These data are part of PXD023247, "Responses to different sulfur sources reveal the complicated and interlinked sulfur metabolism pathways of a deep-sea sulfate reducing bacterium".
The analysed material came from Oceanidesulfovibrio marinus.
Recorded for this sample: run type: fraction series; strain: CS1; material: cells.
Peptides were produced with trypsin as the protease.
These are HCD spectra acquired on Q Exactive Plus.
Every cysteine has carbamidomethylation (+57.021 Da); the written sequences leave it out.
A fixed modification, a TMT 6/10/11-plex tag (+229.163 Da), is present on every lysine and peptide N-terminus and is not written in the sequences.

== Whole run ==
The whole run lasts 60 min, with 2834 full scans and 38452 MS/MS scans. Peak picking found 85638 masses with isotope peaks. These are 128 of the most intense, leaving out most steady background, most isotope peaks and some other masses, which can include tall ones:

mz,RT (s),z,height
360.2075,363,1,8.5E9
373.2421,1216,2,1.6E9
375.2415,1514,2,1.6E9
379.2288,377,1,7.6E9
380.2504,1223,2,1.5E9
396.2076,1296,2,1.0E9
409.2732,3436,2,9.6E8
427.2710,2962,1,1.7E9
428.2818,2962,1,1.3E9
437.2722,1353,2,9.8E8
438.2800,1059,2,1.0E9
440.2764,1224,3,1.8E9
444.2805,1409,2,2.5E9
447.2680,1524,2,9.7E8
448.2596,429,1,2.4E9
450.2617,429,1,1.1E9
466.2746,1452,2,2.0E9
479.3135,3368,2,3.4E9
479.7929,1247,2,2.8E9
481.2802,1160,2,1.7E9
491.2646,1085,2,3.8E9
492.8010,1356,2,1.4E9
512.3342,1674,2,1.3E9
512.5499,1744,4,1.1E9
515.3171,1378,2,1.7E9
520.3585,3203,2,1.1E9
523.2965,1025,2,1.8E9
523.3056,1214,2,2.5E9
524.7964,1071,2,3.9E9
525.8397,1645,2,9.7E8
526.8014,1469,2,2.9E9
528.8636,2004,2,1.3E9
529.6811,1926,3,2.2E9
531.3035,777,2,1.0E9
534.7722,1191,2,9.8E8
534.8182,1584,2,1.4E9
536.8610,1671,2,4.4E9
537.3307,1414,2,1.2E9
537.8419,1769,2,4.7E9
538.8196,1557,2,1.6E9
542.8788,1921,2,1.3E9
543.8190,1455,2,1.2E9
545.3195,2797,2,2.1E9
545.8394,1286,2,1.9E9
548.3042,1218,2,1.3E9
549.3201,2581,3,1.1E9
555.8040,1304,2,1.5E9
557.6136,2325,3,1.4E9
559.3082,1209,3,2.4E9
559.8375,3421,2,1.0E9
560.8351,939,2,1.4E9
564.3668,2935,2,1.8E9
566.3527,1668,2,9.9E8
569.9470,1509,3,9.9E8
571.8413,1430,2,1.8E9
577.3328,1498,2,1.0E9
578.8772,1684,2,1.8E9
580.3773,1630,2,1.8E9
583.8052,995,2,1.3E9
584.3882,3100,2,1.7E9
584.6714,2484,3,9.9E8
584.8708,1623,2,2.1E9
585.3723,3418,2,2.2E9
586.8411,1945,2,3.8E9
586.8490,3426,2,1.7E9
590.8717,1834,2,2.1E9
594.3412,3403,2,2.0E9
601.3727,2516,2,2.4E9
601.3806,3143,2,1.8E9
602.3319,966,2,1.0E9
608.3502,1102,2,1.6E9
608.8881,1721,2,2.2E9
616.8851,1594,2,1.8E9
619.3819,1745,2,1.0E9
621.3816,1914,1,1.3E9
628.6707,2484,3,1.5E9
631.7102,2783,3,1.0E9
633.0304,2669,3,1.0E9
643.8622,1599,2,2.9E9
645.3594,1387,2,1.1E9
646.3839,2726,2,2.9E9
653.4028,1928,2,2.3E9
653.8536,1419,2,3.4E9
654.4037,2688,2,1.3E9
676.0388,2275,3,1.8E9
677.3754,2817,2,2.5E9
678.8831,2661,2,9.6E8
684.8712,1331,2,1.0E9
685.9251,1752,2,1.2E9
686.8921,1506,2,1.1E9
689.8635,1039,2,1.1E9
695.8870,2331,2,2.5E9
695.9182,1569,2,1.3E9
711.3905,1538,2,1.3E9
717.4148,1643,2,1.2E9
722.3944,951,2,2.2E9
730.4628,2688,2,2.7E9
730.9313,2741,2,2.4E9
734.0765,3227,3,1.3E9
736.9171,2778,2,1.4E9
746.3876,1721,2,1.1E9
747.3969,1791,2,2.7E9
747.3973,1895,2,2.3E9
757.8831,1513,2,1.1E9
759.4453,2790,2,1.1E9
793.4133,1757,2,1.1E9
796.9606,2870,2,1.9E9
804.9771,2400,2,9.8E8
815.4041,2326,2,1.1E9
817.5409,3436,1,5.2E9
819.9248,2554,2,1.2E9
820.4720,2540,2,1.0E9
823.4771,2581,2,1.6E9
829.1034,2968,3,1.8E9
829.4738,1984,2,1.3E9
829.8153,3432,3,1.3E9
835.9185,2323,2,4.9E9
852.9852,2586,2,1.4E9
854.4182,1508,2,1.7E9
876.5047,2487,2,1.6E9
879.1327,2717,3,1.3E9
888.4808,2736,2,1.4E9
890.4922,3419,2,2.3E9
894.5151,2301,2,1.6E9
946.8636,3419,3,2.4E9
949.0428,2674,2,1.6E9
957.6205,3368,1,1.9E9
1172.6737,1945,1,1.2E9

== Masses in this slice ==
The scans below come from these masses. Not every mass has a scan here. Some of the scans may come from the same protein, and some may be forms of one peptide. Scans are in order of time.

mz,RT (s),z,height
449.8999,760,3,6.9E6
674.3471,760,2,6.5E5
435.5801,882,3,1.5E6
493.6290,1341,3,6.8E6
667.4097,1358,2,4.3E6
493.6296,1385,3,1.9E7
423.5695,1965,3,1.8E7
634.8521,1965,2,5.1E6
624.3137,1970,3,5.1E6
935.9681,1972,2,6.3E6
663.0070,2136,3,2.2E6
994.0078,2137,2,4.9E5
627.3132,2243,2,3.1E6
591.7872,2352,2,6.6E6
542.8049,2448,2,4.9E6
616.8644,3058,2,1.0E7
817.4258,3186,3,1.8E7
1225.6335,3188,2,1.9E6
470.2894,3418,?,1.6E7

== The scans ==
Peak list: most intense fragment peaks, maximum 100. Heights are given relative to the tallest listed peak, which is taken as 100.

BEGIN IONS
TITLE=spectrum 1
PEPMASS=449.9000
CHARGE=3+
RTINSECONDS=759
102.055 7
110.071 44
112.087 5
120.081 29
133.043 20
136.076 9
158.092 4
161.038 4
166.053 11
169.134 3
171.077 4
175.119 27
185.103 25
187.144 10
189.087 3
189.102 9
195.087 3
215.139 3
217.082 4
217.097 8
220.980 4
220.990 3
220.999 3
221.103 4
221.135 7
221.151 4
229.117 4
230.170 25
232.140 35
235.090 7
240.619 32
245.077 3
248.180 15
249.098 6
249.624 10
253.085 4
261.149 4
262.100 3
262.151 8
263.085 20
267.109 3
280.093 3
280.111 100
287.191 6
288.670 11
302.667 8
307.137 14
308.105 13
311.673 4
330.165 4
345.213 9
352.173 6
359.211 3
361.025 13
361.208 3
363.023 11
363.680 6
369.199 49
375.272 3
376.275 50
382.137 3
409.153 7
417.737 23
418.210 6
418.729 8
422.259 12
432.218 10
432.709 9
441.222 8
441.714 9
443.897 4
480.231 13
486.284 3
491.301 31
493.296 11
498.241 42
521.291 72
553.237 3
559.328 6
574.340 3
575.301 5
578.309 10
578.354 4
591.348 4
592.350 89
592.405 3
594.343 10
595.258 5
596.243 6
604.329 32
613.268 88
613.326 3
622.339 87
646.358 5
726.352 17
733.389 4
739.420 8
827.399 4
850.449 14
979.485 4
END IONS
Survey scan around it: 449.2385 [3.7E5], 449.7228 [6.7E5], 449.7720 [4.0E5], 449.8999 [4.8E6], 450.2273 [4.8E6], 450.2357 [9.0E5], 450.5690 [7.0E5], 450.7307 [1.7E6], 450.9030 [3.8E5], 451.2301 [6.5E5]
First choice: GYATIDEHGR [secure]
Annotation: y1 (175.12), y2 (232.14), y3 (369.20), y3++ (185.10), y4 (498.24), y4++ (249.62), y5 (613.27), y5++ (307.14), y6 (726.35), y6++ (363.68), y7 (827.40), b1 (287.19), b3 (521.29), b4 (622.34), b6 (850.45), b7 (979.49), y1-NH3 (158.09), y3-NH3 (352.17), y4-H2O (480.23), y4-H2O++ (240.62), y5-H2O (595.26), y5-NH3 (596.24), b4-H2O (604.33), a2 (422.26), a3 (493.30), a4 (594.34), precursor-H2O+++ (443.90), int. TI-CO (187.14), int. HG (195.09), int. TI (215.14), int. DE-CO (217.08), int. ID (229.12), int. DE (245.08), int. EH-H2O (249.10), int. EH (267.11), int. TID (330.17), int. DEH (382.14), Imm-E (102.06), Imm-H (110.07), Imm-R-NH3 (112.09), Imm-Y (136.08), whole tag (230.17)

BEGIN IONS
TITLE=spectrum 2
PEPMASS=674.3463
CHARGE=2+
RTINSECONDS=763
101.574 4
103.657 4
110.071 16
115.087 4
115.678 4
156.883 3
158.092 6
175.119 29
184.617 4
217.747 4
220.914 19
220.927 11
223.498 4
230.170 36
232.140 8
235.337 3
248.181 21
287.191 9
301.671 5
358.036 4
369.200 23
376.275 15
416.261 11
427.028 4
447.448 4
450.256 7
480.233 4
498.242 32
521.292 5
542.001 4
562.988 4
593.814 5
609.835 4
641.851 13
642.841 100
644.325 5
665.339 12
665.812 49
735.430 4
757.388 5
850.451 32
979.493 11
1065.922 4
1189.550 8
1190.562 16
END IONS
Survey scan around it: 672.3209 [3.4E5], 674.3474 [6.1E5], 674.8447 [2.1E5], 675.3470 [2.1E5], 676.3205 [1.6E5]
The same neutral mass as scan 1, in a different charge state and at about the same time. The peaks in common include that scan's b1, b3, b6, b7, y1, y2, y3 and y4.
First choice: GYATIDEHGR [secure]
Annotation: y1 (175.12), y2 (232.14), y3 (369.20), y4 (498.24), b1 (287.19), b2 (450.26), b3 (521.29), b5 (735.43), b6 (850.45), b7 (979.49), y1-NH3 (158.09), y4-H2O (480.23), precursor-H2O++ (665.34), Imm-H (110.07), whole tag (230.17)

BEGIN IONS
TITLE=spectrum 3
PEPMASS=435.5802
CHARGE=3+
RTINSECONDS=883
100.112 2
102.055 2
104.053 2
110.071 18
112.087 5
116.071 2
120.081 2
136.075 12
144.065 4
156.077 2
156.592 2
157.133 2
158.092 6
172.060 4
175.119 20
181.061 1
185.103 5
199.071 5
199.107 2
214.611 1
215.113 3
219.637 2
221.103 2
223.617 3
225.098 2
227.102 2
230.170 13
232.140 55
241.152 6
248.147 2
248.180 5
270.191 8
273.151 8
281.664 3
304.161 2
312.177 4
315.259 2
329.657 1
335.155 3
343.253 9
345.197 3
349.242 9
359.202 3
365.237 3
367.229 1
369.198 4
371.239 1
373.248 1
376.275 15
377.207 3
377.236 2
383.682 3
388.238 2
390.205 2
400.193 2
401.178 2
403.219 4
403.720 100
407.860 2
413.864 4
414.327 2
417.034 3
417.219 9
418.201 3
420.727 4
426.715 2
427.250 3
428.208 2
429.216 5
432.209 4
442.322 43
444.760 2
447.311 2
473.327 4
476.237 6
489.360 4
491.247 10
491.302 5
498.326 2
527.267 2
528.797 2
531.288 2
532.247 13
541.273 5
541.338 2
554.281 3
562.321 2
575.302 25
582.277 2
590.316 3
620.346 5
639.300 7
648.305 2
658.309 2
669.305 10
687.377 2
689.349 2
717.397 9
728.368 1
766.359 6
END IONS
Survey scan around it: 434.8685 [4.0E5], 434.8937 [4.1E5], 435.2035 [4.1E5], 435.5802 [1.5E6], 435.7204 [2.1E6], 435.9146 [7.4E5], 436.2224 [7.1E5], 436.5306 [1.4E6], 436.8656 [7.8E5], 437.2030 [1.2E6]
First choice: LVPPHDQNR [secure]
Annotation: y1 (175.12), y3 (417.22), y4 (532.25), y5 (669.31), y5++ (335.16), y6 (766.36), y6++ (383.68), y7++ (432.21), b1 (343.25), b2 (442.32), b6++ (444.76), y1-NH3 (158.09), y3-NH3 (400.19), a1 (315.26), a2 (414.33), Imm-H (110.07), Imm-R-NH3 (112.09), whole tag (230.17)

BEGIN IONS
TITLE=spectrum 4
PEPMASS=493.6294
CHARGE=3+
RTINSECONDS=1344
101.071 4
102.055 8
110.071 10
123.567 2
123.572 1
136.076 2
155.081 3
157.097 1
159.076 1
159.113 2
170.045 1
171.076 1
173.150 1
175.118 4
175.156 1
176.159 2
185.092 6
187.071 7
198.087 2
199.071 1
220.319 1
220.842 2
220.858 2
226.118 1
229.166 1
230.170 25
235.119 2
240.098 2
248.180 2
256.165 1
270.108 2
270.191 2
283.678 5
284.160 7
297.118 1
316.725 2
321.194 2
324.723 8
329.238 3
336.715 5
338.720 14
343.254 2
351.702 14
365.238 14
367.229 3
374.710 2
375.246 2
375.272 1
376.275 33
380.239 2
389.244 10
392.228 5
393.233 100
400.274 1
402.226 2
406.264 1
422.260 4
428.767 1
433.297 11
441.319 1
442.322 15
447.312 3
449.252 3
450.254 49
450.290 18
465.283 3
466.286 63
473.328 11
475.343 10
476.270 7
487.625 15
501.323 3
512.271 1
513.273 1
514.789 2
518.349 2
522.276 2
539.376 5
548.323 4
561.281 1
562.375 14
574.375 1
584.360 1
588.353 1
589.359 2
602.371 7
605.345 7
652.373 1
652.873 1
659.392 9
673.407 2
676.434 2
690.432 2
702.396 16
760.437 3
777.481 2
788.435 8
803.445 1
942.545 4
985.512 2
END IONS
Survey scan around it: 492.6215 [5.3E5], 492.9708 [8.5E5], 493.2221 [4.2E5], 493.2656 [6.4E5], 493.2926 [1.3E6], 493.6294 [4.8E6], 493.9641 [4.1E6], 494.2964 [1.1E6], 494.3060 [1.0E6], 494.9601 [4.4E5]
First choice: VLPHTPGN[+0.9840]GK [secure]
Annotation: y1 (376.28), y2 (433.30), y3 (548.32), y4 (605.35), y5 (702.40), y5++ (351.70), y6 (803.45), y6++ (402.23), b1 (329.24), b2 (442.32), b3 (539.38), b4 (676.43), b4++ (338.72), b5 (777.48), b5++ (389.24), b7++ (466.29), b5-H2O++ (380.24), b6-H2O++ (428.77), b8-H2O++ (514.79), precursor-H2O+++ (487.63), int. PGN[+0.9840] (270.11), int. LPHT (449.25), Imm-H (110.07), whole tag (230.17)

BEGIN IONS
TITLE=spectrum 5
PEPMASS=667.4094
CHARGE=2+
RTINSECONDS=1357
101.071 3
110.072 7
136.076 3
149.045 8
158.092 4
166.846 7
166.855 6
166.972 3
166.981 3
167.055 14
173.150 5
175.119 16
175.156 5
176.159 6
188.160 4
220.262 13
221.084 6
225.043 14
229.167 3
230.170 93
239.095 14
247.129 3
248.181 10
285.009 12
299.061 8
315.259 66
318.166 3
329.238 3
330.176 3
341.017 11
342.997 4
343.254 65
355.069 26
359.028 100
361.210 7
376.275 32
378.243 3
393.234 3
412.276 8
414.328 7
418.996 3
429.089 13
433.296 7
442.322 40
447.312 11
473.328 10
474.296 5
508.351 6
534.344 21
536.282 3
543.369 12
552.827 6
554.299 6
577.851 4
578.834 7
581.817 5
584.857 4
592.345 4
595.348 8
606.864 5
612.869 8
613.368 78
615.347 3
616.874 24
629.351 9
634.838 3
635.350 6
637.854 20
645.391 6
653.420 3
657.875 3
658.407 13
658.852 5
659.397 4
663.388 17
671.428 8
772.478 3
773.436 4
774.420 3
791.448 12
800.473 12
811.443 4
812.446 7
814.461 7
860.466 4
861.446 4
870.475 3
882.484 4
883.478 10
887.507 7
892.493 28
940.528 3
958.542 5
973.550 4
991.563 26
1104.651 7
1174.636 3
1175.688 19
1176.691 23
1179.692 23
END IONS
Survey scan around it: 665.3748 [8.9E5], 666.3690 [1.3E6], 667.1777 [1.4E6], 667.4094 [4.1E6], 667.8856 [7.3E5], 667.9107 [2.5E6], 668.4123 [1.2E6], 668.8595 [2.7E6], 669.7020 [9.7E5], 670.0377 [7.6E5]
First choice: LVTQESAK [secure]
Annotation: y1 (376.28), y2 (447.31), y3 (534.34), y4 (663.39), y5 (791.45), y6 (892.49), y7 (991.56), b1 (343.25), b2 (442.32), b3 (543.37), b4 (671.43), b5 (800.47), b6 (887.51), b7 (958.54), y5-H2O (773.44), y5-NH3 (774.42), y7-H2O (973.55), b4-H2O (653.42), b6-NH3 (870.48), b7-H2O (940.53), a1 (315.26), a2 (414.33), a5 (772.48), precursor-H2O++ (658.41), Imm-Q (101.07), whole tag (230.17)

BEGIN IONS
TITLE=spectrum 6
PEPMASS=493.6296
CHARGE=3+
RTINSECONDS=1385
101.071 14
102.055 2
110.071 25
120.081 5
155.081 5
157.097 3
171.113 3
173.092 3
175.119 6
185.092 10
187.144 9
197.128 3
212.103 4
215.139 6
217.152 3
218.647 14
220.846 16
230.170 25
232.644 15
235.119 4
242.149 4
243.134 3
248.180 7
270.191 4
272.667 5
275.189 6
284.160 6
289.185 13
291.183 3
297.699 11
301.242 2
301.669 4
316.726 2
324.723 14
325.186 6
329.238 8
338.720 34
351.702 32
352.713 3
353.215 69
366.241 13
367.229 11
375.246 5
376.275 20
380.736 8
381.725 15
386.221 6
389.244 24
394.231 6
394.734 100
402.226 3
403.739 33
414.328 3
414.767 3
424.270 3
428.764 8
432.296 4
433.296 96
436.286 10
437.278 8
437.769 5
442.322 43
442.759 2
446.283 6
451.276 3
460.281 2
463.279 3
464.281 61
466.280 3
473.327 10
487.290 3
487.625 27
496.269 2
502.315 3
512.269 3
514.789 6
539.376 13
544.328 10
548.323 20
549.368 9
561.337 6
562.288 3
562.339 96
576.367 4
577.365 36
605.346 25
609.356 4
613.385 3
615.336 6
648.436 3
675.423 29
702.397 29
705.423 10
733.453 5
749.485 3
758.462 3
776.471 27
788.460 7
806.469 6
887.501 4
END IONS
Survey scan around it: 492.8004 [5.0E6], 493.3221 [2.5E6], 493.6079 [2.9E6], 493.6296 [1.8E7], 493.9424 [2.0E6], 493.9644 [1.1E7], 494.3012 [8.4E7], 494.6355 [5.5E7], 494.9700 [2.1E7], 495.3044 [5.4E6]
The same precursor as scan 4. The peaks in common include that scan's b7++, y1, y2, y3, y4, y5, y5++ and y6++.
First choice: VLPHTPGN[+0.9840]GK [secure]
Annotation: y1 (376.28), y2 (433.30), y2++ (217.15), y3 (548.32), y4 (605.35), y5 (702.40), y5++ (351.70), y6++ (402.23), b1 (329.24), b2 (442.32), b3 (539.38), b4++ (338.72), b5++ (389.24), b6++ (437.77), b7++ (466.28), b6-H2O++ (428.76), b8-H2O++ (514.79), a1 (301.24), a2 (414.33), precursor-H2O+++ (487.63), Imm-H (110.07), whole tag (230.17)

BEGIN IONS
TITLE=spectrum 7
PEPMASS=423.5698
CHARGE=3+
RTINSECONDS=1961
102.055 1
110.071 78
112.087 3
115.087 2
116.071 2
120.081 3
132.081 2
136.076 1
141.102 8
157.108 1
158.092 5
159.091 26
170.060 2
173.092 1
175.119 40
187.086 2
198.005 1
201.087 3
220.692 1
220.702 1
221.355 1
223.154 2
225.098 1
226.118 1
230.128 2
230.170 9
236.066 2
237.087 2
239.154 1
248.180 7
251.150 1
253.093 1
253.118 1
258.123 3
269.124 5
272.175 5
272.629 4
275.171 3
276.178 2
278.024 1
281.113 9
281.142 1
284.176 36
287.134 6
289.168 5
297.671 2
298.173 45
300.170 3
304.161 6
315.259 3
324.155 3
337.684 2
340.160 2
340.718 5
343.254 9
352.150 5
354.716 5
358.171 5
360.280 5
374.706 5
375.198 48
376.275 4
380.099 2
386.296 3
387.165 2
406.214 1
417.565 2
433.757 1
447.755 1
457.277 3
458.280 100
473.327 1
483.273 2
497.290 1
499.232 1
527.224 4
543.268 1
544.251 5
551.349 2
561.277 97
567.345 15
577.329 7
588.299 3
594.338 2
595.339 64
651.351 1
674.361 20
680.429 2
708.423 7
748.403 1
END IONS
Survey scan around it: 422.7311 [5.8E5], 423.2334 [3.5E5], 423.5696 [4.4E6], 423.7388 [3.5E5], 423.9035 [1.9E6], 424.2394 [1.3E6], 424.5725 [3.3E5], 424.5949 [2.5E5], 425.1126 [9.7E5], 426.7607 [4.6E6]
First choice: LDHLWAER [secure]
Annotation: y1 (175.12), y2 (304.16), y3 (375.20), y4 (561.28), y4++ (281.14), y5 (674.36), y5++ (337.68), y6++ (406.21), b1 (343.25), b2 (458.28), b3 (595.34), b3++ (298.17), b4 (708.42), b4++ (354.72), b5++ (447.76), b6++ (483.27), y1-H2O (157.11), y1-NH3 (158.09), y2-NH3 (287.13), y3-NH3 (358.17), y4-H2O (543.27), y4-NH3 (544.25), y4-NH3++ (272.63), b3-H2O (577.33), b3-H2O++ (289.17), a1 (315.26), a3 (567.35), a4 (680.43), precursor-H2O+++ (417.57), int. AE-CO (173.09), int. AE (201.09), int. HL-CO (223.15), int. DH-CO (225.10), int. WA-CO (230.13), int. HL (251.15), int. DH (253.09), int. WA (258.12), int. LW-CO (272.18), int. LW (300.17), int. WAE (387.17), Imm-E (102.06), Imm-H (110.07), Imm-R-NH3 (112.09), Imm-W (159.09), whole tag (230.17)

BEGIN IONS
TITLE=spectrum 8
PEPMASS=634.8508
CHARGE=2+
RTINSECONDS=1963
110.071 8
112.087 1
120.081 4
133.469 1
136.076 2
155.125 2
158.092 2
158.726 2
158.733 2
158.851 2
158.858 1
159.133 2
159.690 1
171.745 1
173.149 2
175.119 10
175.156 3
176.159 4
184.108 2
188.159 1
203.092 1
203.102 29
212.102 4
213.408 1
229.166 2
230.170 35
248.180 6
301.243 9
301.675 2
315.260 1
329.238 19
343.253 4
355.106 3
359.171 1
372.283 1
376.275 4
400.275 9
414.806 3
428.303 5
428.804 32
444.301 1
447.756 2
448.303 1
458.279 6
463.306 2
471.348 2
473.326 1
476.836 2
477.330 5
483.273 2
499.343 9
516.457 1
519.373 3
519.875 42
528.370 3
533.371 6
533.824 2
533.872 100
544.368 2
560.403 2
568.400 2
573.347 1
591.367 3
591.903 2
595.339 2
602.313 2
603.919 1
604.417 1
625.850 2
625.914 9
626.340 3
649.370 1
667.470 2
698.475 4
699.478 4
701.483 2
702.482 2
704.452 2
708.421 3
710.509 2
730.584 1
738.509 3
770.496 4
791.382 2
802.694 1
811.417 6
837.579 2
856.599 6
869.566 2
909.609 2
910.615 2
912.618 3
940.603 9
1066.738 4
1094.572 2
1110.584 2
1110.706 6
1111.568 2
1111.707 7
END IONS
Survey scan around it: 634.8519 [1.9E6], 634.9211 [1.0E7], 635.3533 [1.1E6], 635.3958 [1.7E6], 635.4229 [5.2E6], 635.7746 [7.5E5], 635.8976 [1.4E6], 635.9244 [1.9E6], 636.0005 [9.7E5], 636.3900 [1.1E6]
Same neutral mass as scan 7, at another charge and at about the same time. The peaks in common include scan 7's b1, b2, b3, b4, b5++, b6++ and y1.
First choice: LDHLWAER [probable]
Annotation: y1 (175.12), y6 (811.42), b1 (343.25), b2 (458.28), b3 (595.34), b4 (708.42), b5++ (447.76), b6++ (483.27), b7 (1094.57), y1-NH3 (158.09), a1 (315.26), precursor-H2O++ (625.85), precursor-NH3++ (626.34), Imm-H (110.07), Imm-R-NH3 (112.09), whole tag (230.17)

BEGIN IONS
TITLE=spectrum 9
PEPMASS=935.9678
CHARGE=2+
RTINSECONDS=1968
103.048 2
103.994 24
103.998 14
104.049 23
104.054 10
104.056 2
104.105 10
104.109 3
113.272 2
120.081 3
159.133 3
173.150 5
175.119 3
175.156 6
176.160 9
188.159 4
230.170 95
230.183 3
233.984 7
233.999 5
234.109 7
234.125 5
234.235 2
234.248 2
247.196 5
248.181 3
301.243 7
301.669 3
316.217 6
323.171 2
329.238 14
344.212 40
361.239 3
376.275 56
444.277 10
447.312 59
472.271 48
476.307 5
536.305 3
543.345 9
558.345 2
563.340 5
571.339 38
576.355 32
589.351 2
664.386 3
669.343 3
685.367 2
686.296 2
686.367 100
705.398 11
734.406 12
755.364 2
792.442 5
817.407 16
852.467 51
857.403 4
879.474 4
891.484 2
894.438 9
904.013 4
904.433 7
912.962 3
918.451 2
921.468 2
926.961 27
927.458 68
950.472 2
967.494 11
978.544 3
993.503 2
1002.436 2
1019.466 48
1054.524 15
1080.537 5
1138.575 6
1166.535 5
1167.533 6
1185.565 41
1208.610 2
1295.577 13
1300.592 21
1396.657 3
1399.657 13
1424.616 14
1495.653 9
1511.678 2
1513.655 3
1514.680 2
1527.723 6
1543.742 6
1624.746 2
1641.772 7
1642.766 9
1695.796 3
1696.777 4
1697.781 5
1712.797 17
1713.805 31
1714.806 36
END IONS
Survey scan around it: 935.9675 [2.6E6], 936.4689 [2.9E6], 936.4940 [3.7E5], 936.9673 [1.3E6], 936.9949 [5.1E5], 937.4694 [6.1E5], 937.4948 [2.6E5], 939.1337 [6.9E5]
First choice: NQVDMSDFEEAK [secure]
Annotation: y1 (376.28), y2 (447.31), y3 (576.36), y4 (705.40), y5 (852.47), y6 (967.49), y7 (1054.52), y8 (1185.57), y9 (1300.59), y10 (1399.66), y11 (1527.72), b1 (344.21), b2 (472.27), b3 (571.34), b4 (686.37), b5 (817.41), b6 (904.43), b7 (1019.47), b8 (1166.54), b9 (1295.58), b10 (1424.62), b11 (1495.65), y3-H2O (558.35), y6-NH3 (950.47), y11-H2O++ (755.36), b4-NH3 (669.34), b7-NH3 (1002.44), a1 (316.22), a2 (444.28), a3 (543.35), precursor-H2O++ (926.96), precursor-NH3++ (927.46), Imm-M (104.05), Imm-F (120.08), whole tag (230.17), b8 isotope (1167.53)
Probably co-isolated: VFSTQSVCPTCK, charge 2, m/z 936.49; its peaks: b2 (476.31), y2 (536.31), b3 (563.34), b4 (664.39), y4 (734.41), b5 (792.44), b6 (879.47), y5 (894.44), b7 (978.54), y6 (993.50), y7 (1080.54), b8 (1138.58), y11 (1543.74)

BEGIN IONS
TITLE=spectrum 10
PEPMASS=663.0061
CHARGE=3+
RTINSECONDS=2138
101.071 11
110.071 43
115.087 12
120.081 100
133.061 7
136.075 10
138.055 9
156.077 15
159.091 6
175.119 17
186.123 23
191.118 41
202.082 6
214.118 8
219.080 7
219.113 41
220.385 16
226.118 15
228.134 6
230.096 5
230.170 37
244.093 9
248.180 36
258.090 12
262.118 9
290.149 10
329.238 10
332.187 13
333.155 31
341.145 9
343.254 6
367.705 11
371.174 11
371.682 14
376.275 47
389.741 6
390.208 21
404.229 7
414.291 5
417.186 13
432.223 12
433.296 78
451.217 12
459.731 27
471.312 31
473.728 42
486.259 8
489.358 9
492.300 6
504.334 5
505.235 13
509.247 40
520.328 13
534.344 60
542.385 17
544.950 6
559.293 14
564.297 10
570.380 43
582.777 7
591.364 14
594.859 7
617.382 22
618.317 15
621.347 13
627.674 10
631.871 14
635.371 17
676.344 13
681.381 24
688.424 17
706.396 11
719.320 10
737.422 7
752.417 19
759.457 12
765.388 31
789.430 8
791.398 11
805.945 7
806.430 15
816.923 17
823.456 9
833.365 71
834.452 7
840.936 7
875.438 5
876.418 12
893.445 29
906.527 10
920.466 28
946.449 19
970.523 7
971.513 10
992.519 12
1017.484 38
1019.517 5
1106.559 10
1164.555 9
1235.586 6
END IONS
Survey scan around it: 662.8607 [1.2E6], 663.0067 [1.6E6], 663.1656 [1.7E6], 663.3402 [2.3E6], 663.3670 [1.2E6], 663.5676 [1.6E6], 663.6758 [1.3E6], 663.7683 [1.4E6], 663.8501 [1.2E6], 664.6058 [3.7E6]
First choice: VDDCNIAFAAM[+15.9949]TGK [secure]
Annotation: y1 (376.28), y2 (433.30), y3 (534.34), y4 (681.38), y5 (752.42), y6 (823.46), y7 (970.52), b1 (329.24), b3 (559.29), b4 (719.32), b5 (833.37), b6 (946.45), b7 (1017.48), b8 (1164.56), b9 (1235.59), y4-CH4SO (617.38), y4-H2O++ (332.19), y5-H2O++ (367.71), y6-CH4SO (759.46), y6-NH3 (806.43), y7-CH4SO (906.53), int. AFA (290.15), Imm-F (120.08), whole tag (230.17)

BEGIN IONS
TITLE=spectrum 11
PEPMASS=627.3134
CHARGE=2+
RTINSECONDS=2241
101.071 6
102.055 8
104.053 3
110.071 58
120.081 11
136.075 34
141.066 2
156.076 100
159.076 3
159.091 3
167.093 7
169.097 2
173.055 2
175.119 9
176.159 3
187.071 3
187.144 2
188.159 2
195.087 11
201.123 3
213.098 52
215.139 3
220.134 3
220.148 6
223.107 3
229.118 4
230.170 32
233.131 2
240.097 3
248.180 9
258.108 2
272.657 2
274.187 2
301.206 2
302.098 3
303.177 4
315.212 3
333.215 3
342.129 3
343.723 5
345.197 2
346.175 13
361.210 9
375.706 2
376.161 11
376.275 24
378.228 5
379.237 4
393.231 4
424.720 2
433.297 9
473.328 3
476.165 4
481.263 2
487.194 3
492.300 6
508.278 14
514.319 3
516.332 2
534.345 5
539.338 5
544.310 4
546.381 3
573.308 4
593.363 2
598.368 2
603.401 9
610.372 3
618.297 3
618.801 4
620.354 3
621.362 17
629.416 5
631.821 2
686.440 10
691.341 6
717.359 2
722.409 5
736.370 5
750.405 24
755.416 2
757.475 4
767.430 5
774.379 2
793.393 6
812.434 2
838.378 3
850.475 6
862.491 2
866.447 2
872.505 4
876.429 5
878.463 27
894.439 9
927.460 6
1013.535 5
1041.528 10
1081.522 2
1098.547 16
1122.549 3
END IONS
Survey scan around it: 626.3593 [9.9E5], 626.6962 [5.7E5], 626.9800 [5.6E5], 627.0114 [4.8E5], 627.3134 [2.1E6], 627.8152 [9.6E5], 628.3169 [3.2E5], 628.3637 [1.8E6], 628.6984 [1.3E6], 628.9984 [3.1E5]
First choice: MFLEQYGH [secure]
Annotation: y1 (156.08), y2 (213.10), y3 (376.16), b1 (361.21), b2 (508.28), b3 (621.36), b4 (750.41), b5 (878.46), b6 (1041.53), b7 (1098.55), y2-H2O (195.09), y4-NH3 (487.19), b7-NH3 (1081.52), a1 (333.22), a3 (593.36), a4 (722.41), a6 (1013.54), precursor-NH3++ (618.80), int. EQ-H2O (240.10), int. EQ (258.11), Imm-Q (101.07), Imm-E (102.06), Imm-M (104.05), Imm-H (110.07), Imm-F (120.08), Imm-Y (136.08), whole tag (230.17)

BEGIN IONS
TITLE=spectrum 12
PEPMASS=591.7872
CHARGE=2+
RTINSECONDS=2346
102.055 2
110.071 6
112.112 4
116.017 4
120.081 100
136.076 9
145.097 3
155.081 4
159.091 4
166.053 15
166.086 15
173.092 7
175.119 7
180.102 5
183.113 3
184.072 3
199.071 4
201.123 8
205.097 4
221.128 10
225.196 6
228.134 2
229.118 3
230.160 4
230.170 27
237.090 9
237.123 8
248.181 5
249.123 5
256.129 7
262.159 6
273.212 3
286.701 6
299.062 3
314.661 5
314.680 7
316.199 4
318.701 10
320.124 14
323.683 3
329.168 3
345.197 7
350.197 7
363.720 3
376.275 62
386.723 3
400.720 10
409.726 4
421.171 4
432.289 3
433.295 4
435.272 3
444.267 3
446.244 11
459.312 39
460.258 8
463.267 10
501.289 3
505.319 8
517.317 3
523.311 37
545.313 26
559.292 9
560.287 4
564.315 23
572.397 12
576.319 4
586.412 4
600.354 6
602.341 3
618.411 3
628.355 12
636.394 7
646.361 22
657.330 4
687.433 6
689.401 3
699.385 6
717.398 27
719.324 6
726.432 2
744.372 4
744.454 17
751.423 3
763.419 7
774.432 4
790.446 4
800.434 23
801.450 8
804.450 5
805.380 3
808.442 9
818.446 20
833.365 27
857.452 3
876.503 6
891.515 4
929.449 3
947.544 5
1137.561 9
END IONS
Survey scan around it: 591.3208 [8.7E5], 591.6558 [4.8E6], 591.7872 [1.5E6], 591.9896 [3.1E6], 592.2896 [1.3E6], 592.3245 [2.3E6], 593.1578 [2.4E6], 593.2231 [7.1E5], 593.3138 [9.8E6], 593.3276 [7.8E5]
Against scan 10, the neutral mass is about 804.44 Da lighter. The peaks in common include that scan's b3, b4 and b5. Shifted by that mass: scan 10's y7 to 166.09 (y1 here).
First choice: VDDCNIAF [favoured]
Annotation: y1 (166.09), y2 (237.12), b2 (444.27), b3 (559.29), b4 (719.32), b5 (833.37), Imm-F (120.08), whole tag (230.17)

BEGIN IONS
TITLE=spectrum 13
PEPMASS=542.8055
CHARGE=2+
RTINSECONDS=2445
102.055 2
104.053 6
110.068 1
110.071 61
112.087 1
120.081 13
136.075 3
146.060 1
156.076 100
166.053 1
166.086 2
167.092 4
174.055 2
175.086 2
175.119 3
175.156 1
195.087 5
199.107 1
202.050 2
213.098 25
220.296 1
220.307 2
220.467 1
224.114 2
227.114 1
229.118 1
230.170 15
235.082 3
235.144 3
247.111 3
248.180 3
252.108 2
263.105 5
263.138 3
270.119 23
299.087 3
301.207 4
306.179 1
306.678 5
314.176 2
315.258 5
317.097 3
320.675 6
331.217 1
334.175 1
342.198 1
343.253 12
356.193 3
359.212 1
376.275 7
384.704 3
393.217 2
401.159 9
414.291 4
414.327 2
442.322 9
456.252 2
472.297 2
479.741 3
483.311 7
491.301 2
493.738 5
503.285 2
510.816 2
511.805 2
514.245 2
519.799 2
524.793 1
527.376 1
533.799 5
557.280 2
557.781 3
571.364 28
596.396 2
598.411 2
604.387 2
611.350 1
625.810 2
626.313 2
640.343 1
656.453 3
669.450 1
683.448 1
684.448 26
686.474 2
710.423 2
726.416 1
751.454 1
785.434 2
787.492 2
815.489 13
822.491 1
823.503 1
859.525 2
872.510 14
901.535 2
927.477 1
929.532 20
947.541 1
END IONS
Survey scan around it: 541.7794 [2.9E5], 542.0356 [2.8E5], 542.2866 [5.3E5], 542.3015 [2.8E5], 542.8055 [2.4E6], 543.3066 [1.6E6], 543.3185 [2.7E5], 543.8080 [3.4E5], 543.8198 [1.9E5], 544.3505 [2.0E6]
First choice: LVELMGGH [secure]
Annotation: y1 (156.08), y2 (213.10), y3 (270.12), y4 (401.16), y5 (514.25), b1 (343.25), b2 (442.32), b3 (571.36), b4 (684.45), b5 (815.49), b6 (872.51), b7 (929.53), y2-H2O (195.09), y3-H2O (252.11), a1 (315.26), a2 (414.33), a4 (656.45), a5 (787.49), a7 (901.54), precursor-H2O++ (533.80), int. VE (229.12), Imm-E (102.06), Imm-M (104.05), Imm-H (110.07), whole tag (230.17)

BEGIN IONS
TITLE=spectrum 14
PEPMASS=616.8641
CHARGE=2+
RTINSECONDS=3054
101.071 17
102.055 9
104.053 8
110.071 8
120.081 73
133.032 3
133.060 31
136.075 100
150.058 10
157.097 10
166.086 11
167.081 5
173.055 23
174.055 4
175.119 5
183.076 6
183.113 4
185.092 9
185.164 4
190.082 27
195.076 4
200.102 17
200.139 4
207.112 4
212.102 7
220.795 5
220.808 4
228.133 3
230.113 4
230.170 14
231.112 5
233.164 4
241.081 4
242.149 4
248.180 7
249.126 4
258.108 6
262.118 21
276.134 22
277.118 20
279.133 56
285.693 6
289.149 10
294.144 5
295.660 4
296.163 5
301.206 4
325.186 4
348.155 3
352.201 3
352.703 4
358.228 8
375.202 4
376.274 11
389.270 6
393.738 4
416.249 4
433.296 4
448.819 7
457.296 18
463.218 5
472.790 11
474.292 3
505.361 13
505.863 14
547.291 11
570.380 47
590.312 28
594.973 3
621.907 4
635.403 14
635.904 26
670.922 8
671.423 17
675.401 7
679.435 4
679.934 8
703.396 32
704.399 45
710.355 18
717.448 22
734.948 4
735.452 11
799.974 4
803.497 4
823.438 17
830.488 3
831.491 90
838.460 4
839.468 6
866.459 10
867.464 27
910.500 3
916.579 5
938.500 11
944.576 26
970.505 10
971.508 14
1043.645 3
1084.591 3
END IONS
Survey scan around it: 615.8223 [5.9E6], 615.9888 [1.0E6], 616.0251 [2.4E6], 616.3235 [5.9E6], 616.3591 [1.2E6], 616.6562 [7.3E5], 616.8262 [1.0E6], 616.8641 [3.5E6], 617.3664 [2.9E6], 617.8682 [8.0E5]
First choice: QVLFNIVGN [secure]
Annotation: y1 (133.06), y2 (190.08), y3 (289.15), b1 (358.23), b2 (457.30), b3 (570.38), b4 (717.45), b5 (831.49), b6 (944.58), b7 (1043.65), y2-NH3 (173.06), a5 (803.50), a6 (916.58), int. LFN (375.20), Imm-Q (101.07), Imm-F (120.08), whole tag (230.17)

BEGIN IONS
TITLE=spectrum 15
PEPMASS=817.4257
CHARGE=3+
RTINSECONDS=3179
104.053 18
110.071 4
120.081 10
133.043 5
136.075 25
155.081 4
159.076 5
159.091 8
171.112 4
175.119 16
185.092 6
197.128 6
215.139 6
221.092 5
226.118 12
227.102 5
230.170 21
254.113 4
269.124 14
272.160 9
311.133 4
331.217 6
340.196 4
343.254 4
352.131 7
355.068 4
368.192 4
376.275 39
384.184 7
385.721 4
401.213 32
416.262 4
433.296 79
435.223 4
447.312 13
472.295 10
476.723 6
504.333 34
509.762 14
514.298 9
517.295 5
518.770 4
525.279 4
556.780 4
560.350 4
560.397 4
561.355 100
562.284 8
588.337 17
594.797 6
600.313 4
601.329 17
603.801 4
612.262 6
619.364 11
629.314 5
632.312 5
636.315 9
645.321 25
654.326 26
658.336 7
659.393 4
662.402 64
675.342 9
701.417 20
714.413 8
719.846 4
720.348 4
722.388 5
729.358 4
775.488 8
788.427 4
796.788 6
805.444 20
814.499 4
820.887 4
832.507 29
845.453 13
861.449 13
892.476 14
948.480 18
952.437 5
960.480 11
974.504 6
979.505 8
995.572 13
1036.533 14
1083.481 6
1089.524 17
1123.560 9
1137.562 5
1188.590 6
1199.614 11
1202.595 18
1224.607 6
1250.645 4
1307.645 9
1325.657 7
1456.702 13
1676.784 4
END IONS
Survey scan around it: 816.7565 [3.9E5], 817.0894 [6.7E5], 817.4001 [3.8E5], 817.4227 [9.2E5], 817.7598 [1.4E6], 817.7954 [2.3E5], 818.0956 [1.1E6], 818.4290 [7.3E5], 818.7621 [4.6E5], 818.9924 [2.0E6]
First choice: LEYSVDSNLPQWLSGDQLR at M+1 [probable]
Annotation: y1 (175.12), y3 (416.26), y6 (675.34), y7 (788.43), y8 (974.50), y10 (1199.61), y10++ (600.31), b1 (343.25), b2 (472.30), b4 (722.39), b8 (1137.56), b9 (1250.65), Imm-Y (136.08), Imm-W (159.09), whole tag (230.17)

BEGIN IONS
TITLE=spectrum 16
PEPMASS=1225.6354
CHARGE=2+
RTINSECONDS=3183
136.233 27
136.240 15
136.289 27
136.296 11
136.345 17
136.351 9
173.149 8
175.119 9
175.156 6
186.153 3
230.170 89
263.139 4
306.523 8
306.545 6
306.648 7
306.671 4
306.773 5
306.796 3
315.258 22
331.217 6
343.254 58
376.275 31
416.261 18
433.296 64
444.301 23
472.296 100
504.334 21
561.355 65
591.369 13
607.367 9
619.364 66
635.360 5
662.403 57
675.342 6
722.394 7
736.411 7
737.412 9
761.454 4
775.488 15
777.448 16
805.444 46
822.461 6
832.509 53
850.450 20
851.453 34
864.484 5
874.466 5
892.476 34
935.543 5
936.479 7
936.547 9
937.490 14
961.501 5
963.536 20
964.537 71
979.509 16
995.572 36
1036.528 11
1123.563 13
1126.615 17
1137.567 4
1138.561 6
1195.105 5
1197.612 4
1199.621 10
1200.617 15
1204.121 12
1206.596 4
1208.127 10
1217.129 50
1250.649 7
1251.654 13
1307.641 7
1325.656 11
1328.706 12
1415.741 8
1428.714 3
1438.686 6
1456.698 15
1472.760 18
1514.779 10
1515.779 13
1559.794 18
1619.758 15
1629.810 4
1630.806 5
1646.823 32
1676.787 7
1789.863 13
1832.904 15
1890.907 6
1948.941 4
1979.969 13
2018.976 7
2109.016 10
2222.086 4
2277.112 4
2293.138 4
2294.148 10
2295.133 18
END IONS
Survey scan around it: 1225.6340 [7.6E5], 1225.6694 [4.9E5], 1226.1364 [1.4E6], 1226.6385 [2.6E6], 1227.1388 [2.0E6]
First choice: LEYSVDSNLPQWLSGDQLR at M+1 [probable]
Annotation: y1 (175.12), y3 (416.26), y6 (675.34), y10 (1199.62), b1 (343.25), b2 (472.30), b3 (635.36), b4 (722.39), b6 (936.48), b8 (1137.57), b9 (1250.65), a1 (315.26), a2 (444.30), a3 (607.37), whole tag (230.17), b6 isotope (937.49), b8 isotope (1138.56), y10 isotope (1200.62), b9 isotope (1251.65)

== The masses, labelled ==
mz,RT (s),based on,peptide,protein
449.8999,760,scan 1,GYATIDEHGR,histidine kinase (A0ABX6NKW9)
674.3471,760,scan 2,GYATIDEHGR,histidine kinase (A0ABX6NKW9)
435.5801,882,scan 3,LVPPHDQNR,histidine kinase (A0ABX6NKW9)
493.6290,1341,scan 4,VLPHTPGN[+0.9840]GK,histidine kinase (A0ABX6NKW9)
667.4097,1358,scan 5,LVTQESAK,ftsH
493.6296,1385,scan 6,VLPHTPGN[+0.9840]GK,histidine kinase (A0ABX6NKW9)
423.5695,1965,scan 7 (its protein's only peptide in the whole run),LDHLWAER,TIGR03960 family B12-binding radical SAM protein (A0ABX6NF92) (rests on one peptide)
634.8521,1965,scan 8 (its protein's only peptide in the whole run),LDHLWAER,TIGR03960 family B12-binding radical SAM protein (A0ABX6NF92) (rests on one peptide)
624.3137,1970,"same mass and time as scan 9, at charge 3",NQVDMSDFEEAK,ftsH
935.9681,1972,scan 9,NQVDMSDFEEAK,ftsH
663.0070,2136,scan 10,VDDCNIAFAAM[+15.9949]TGK,histidine kinase (A0ABX6NKW9)
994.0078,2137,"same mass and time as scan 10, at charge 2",VDDCNIAFAAM[+15.9949]TGK,histidine kinase (A0ABX6NKW9)
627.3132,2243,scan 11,MFLEQYGH,histidine kinase (A0ABX6NKW9)
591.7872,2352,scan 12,VDDCNIAF (uncertain),"histidine kinase (A0ABX6NKW9), if the peptide is right"
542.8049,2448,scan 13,LVELMGGH,histidine kinase (A0ABX6NKW9)
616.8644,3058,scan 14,QVLFNIVGN,histidine kinase (A0ABX6NKW9)
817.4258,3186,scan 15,LEYSVDSNLPQWLSGDQLR at M+1,histidine kinase (A0ABX6NKW9)
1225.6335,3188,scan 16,LEYSVDSNLPQWLSGDQLR at M+1,histidine kinase (A0ABX6NKW9)
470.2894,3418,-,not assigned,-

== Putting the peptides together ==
- Scans 1, 2, 3, 4, 6, 10, 11, 13, 14, 15 and 16: 8 peptides of histidine kinase (E8L03_18390, A0ABX6NKW9). These scans cover residues 93-116, 129-137, 175-184, 314-332, 335-343, 417-424 and 483-490 of its 587 residues. Scan 12 may belong here too.
- Scans 5 and 9: 2 peptides of ATP-dependent zinc metalloprotease FtsH (ftsH, A0ABX6NET4). These scans cover residues 142-149 and 379-390 of its 668 residues.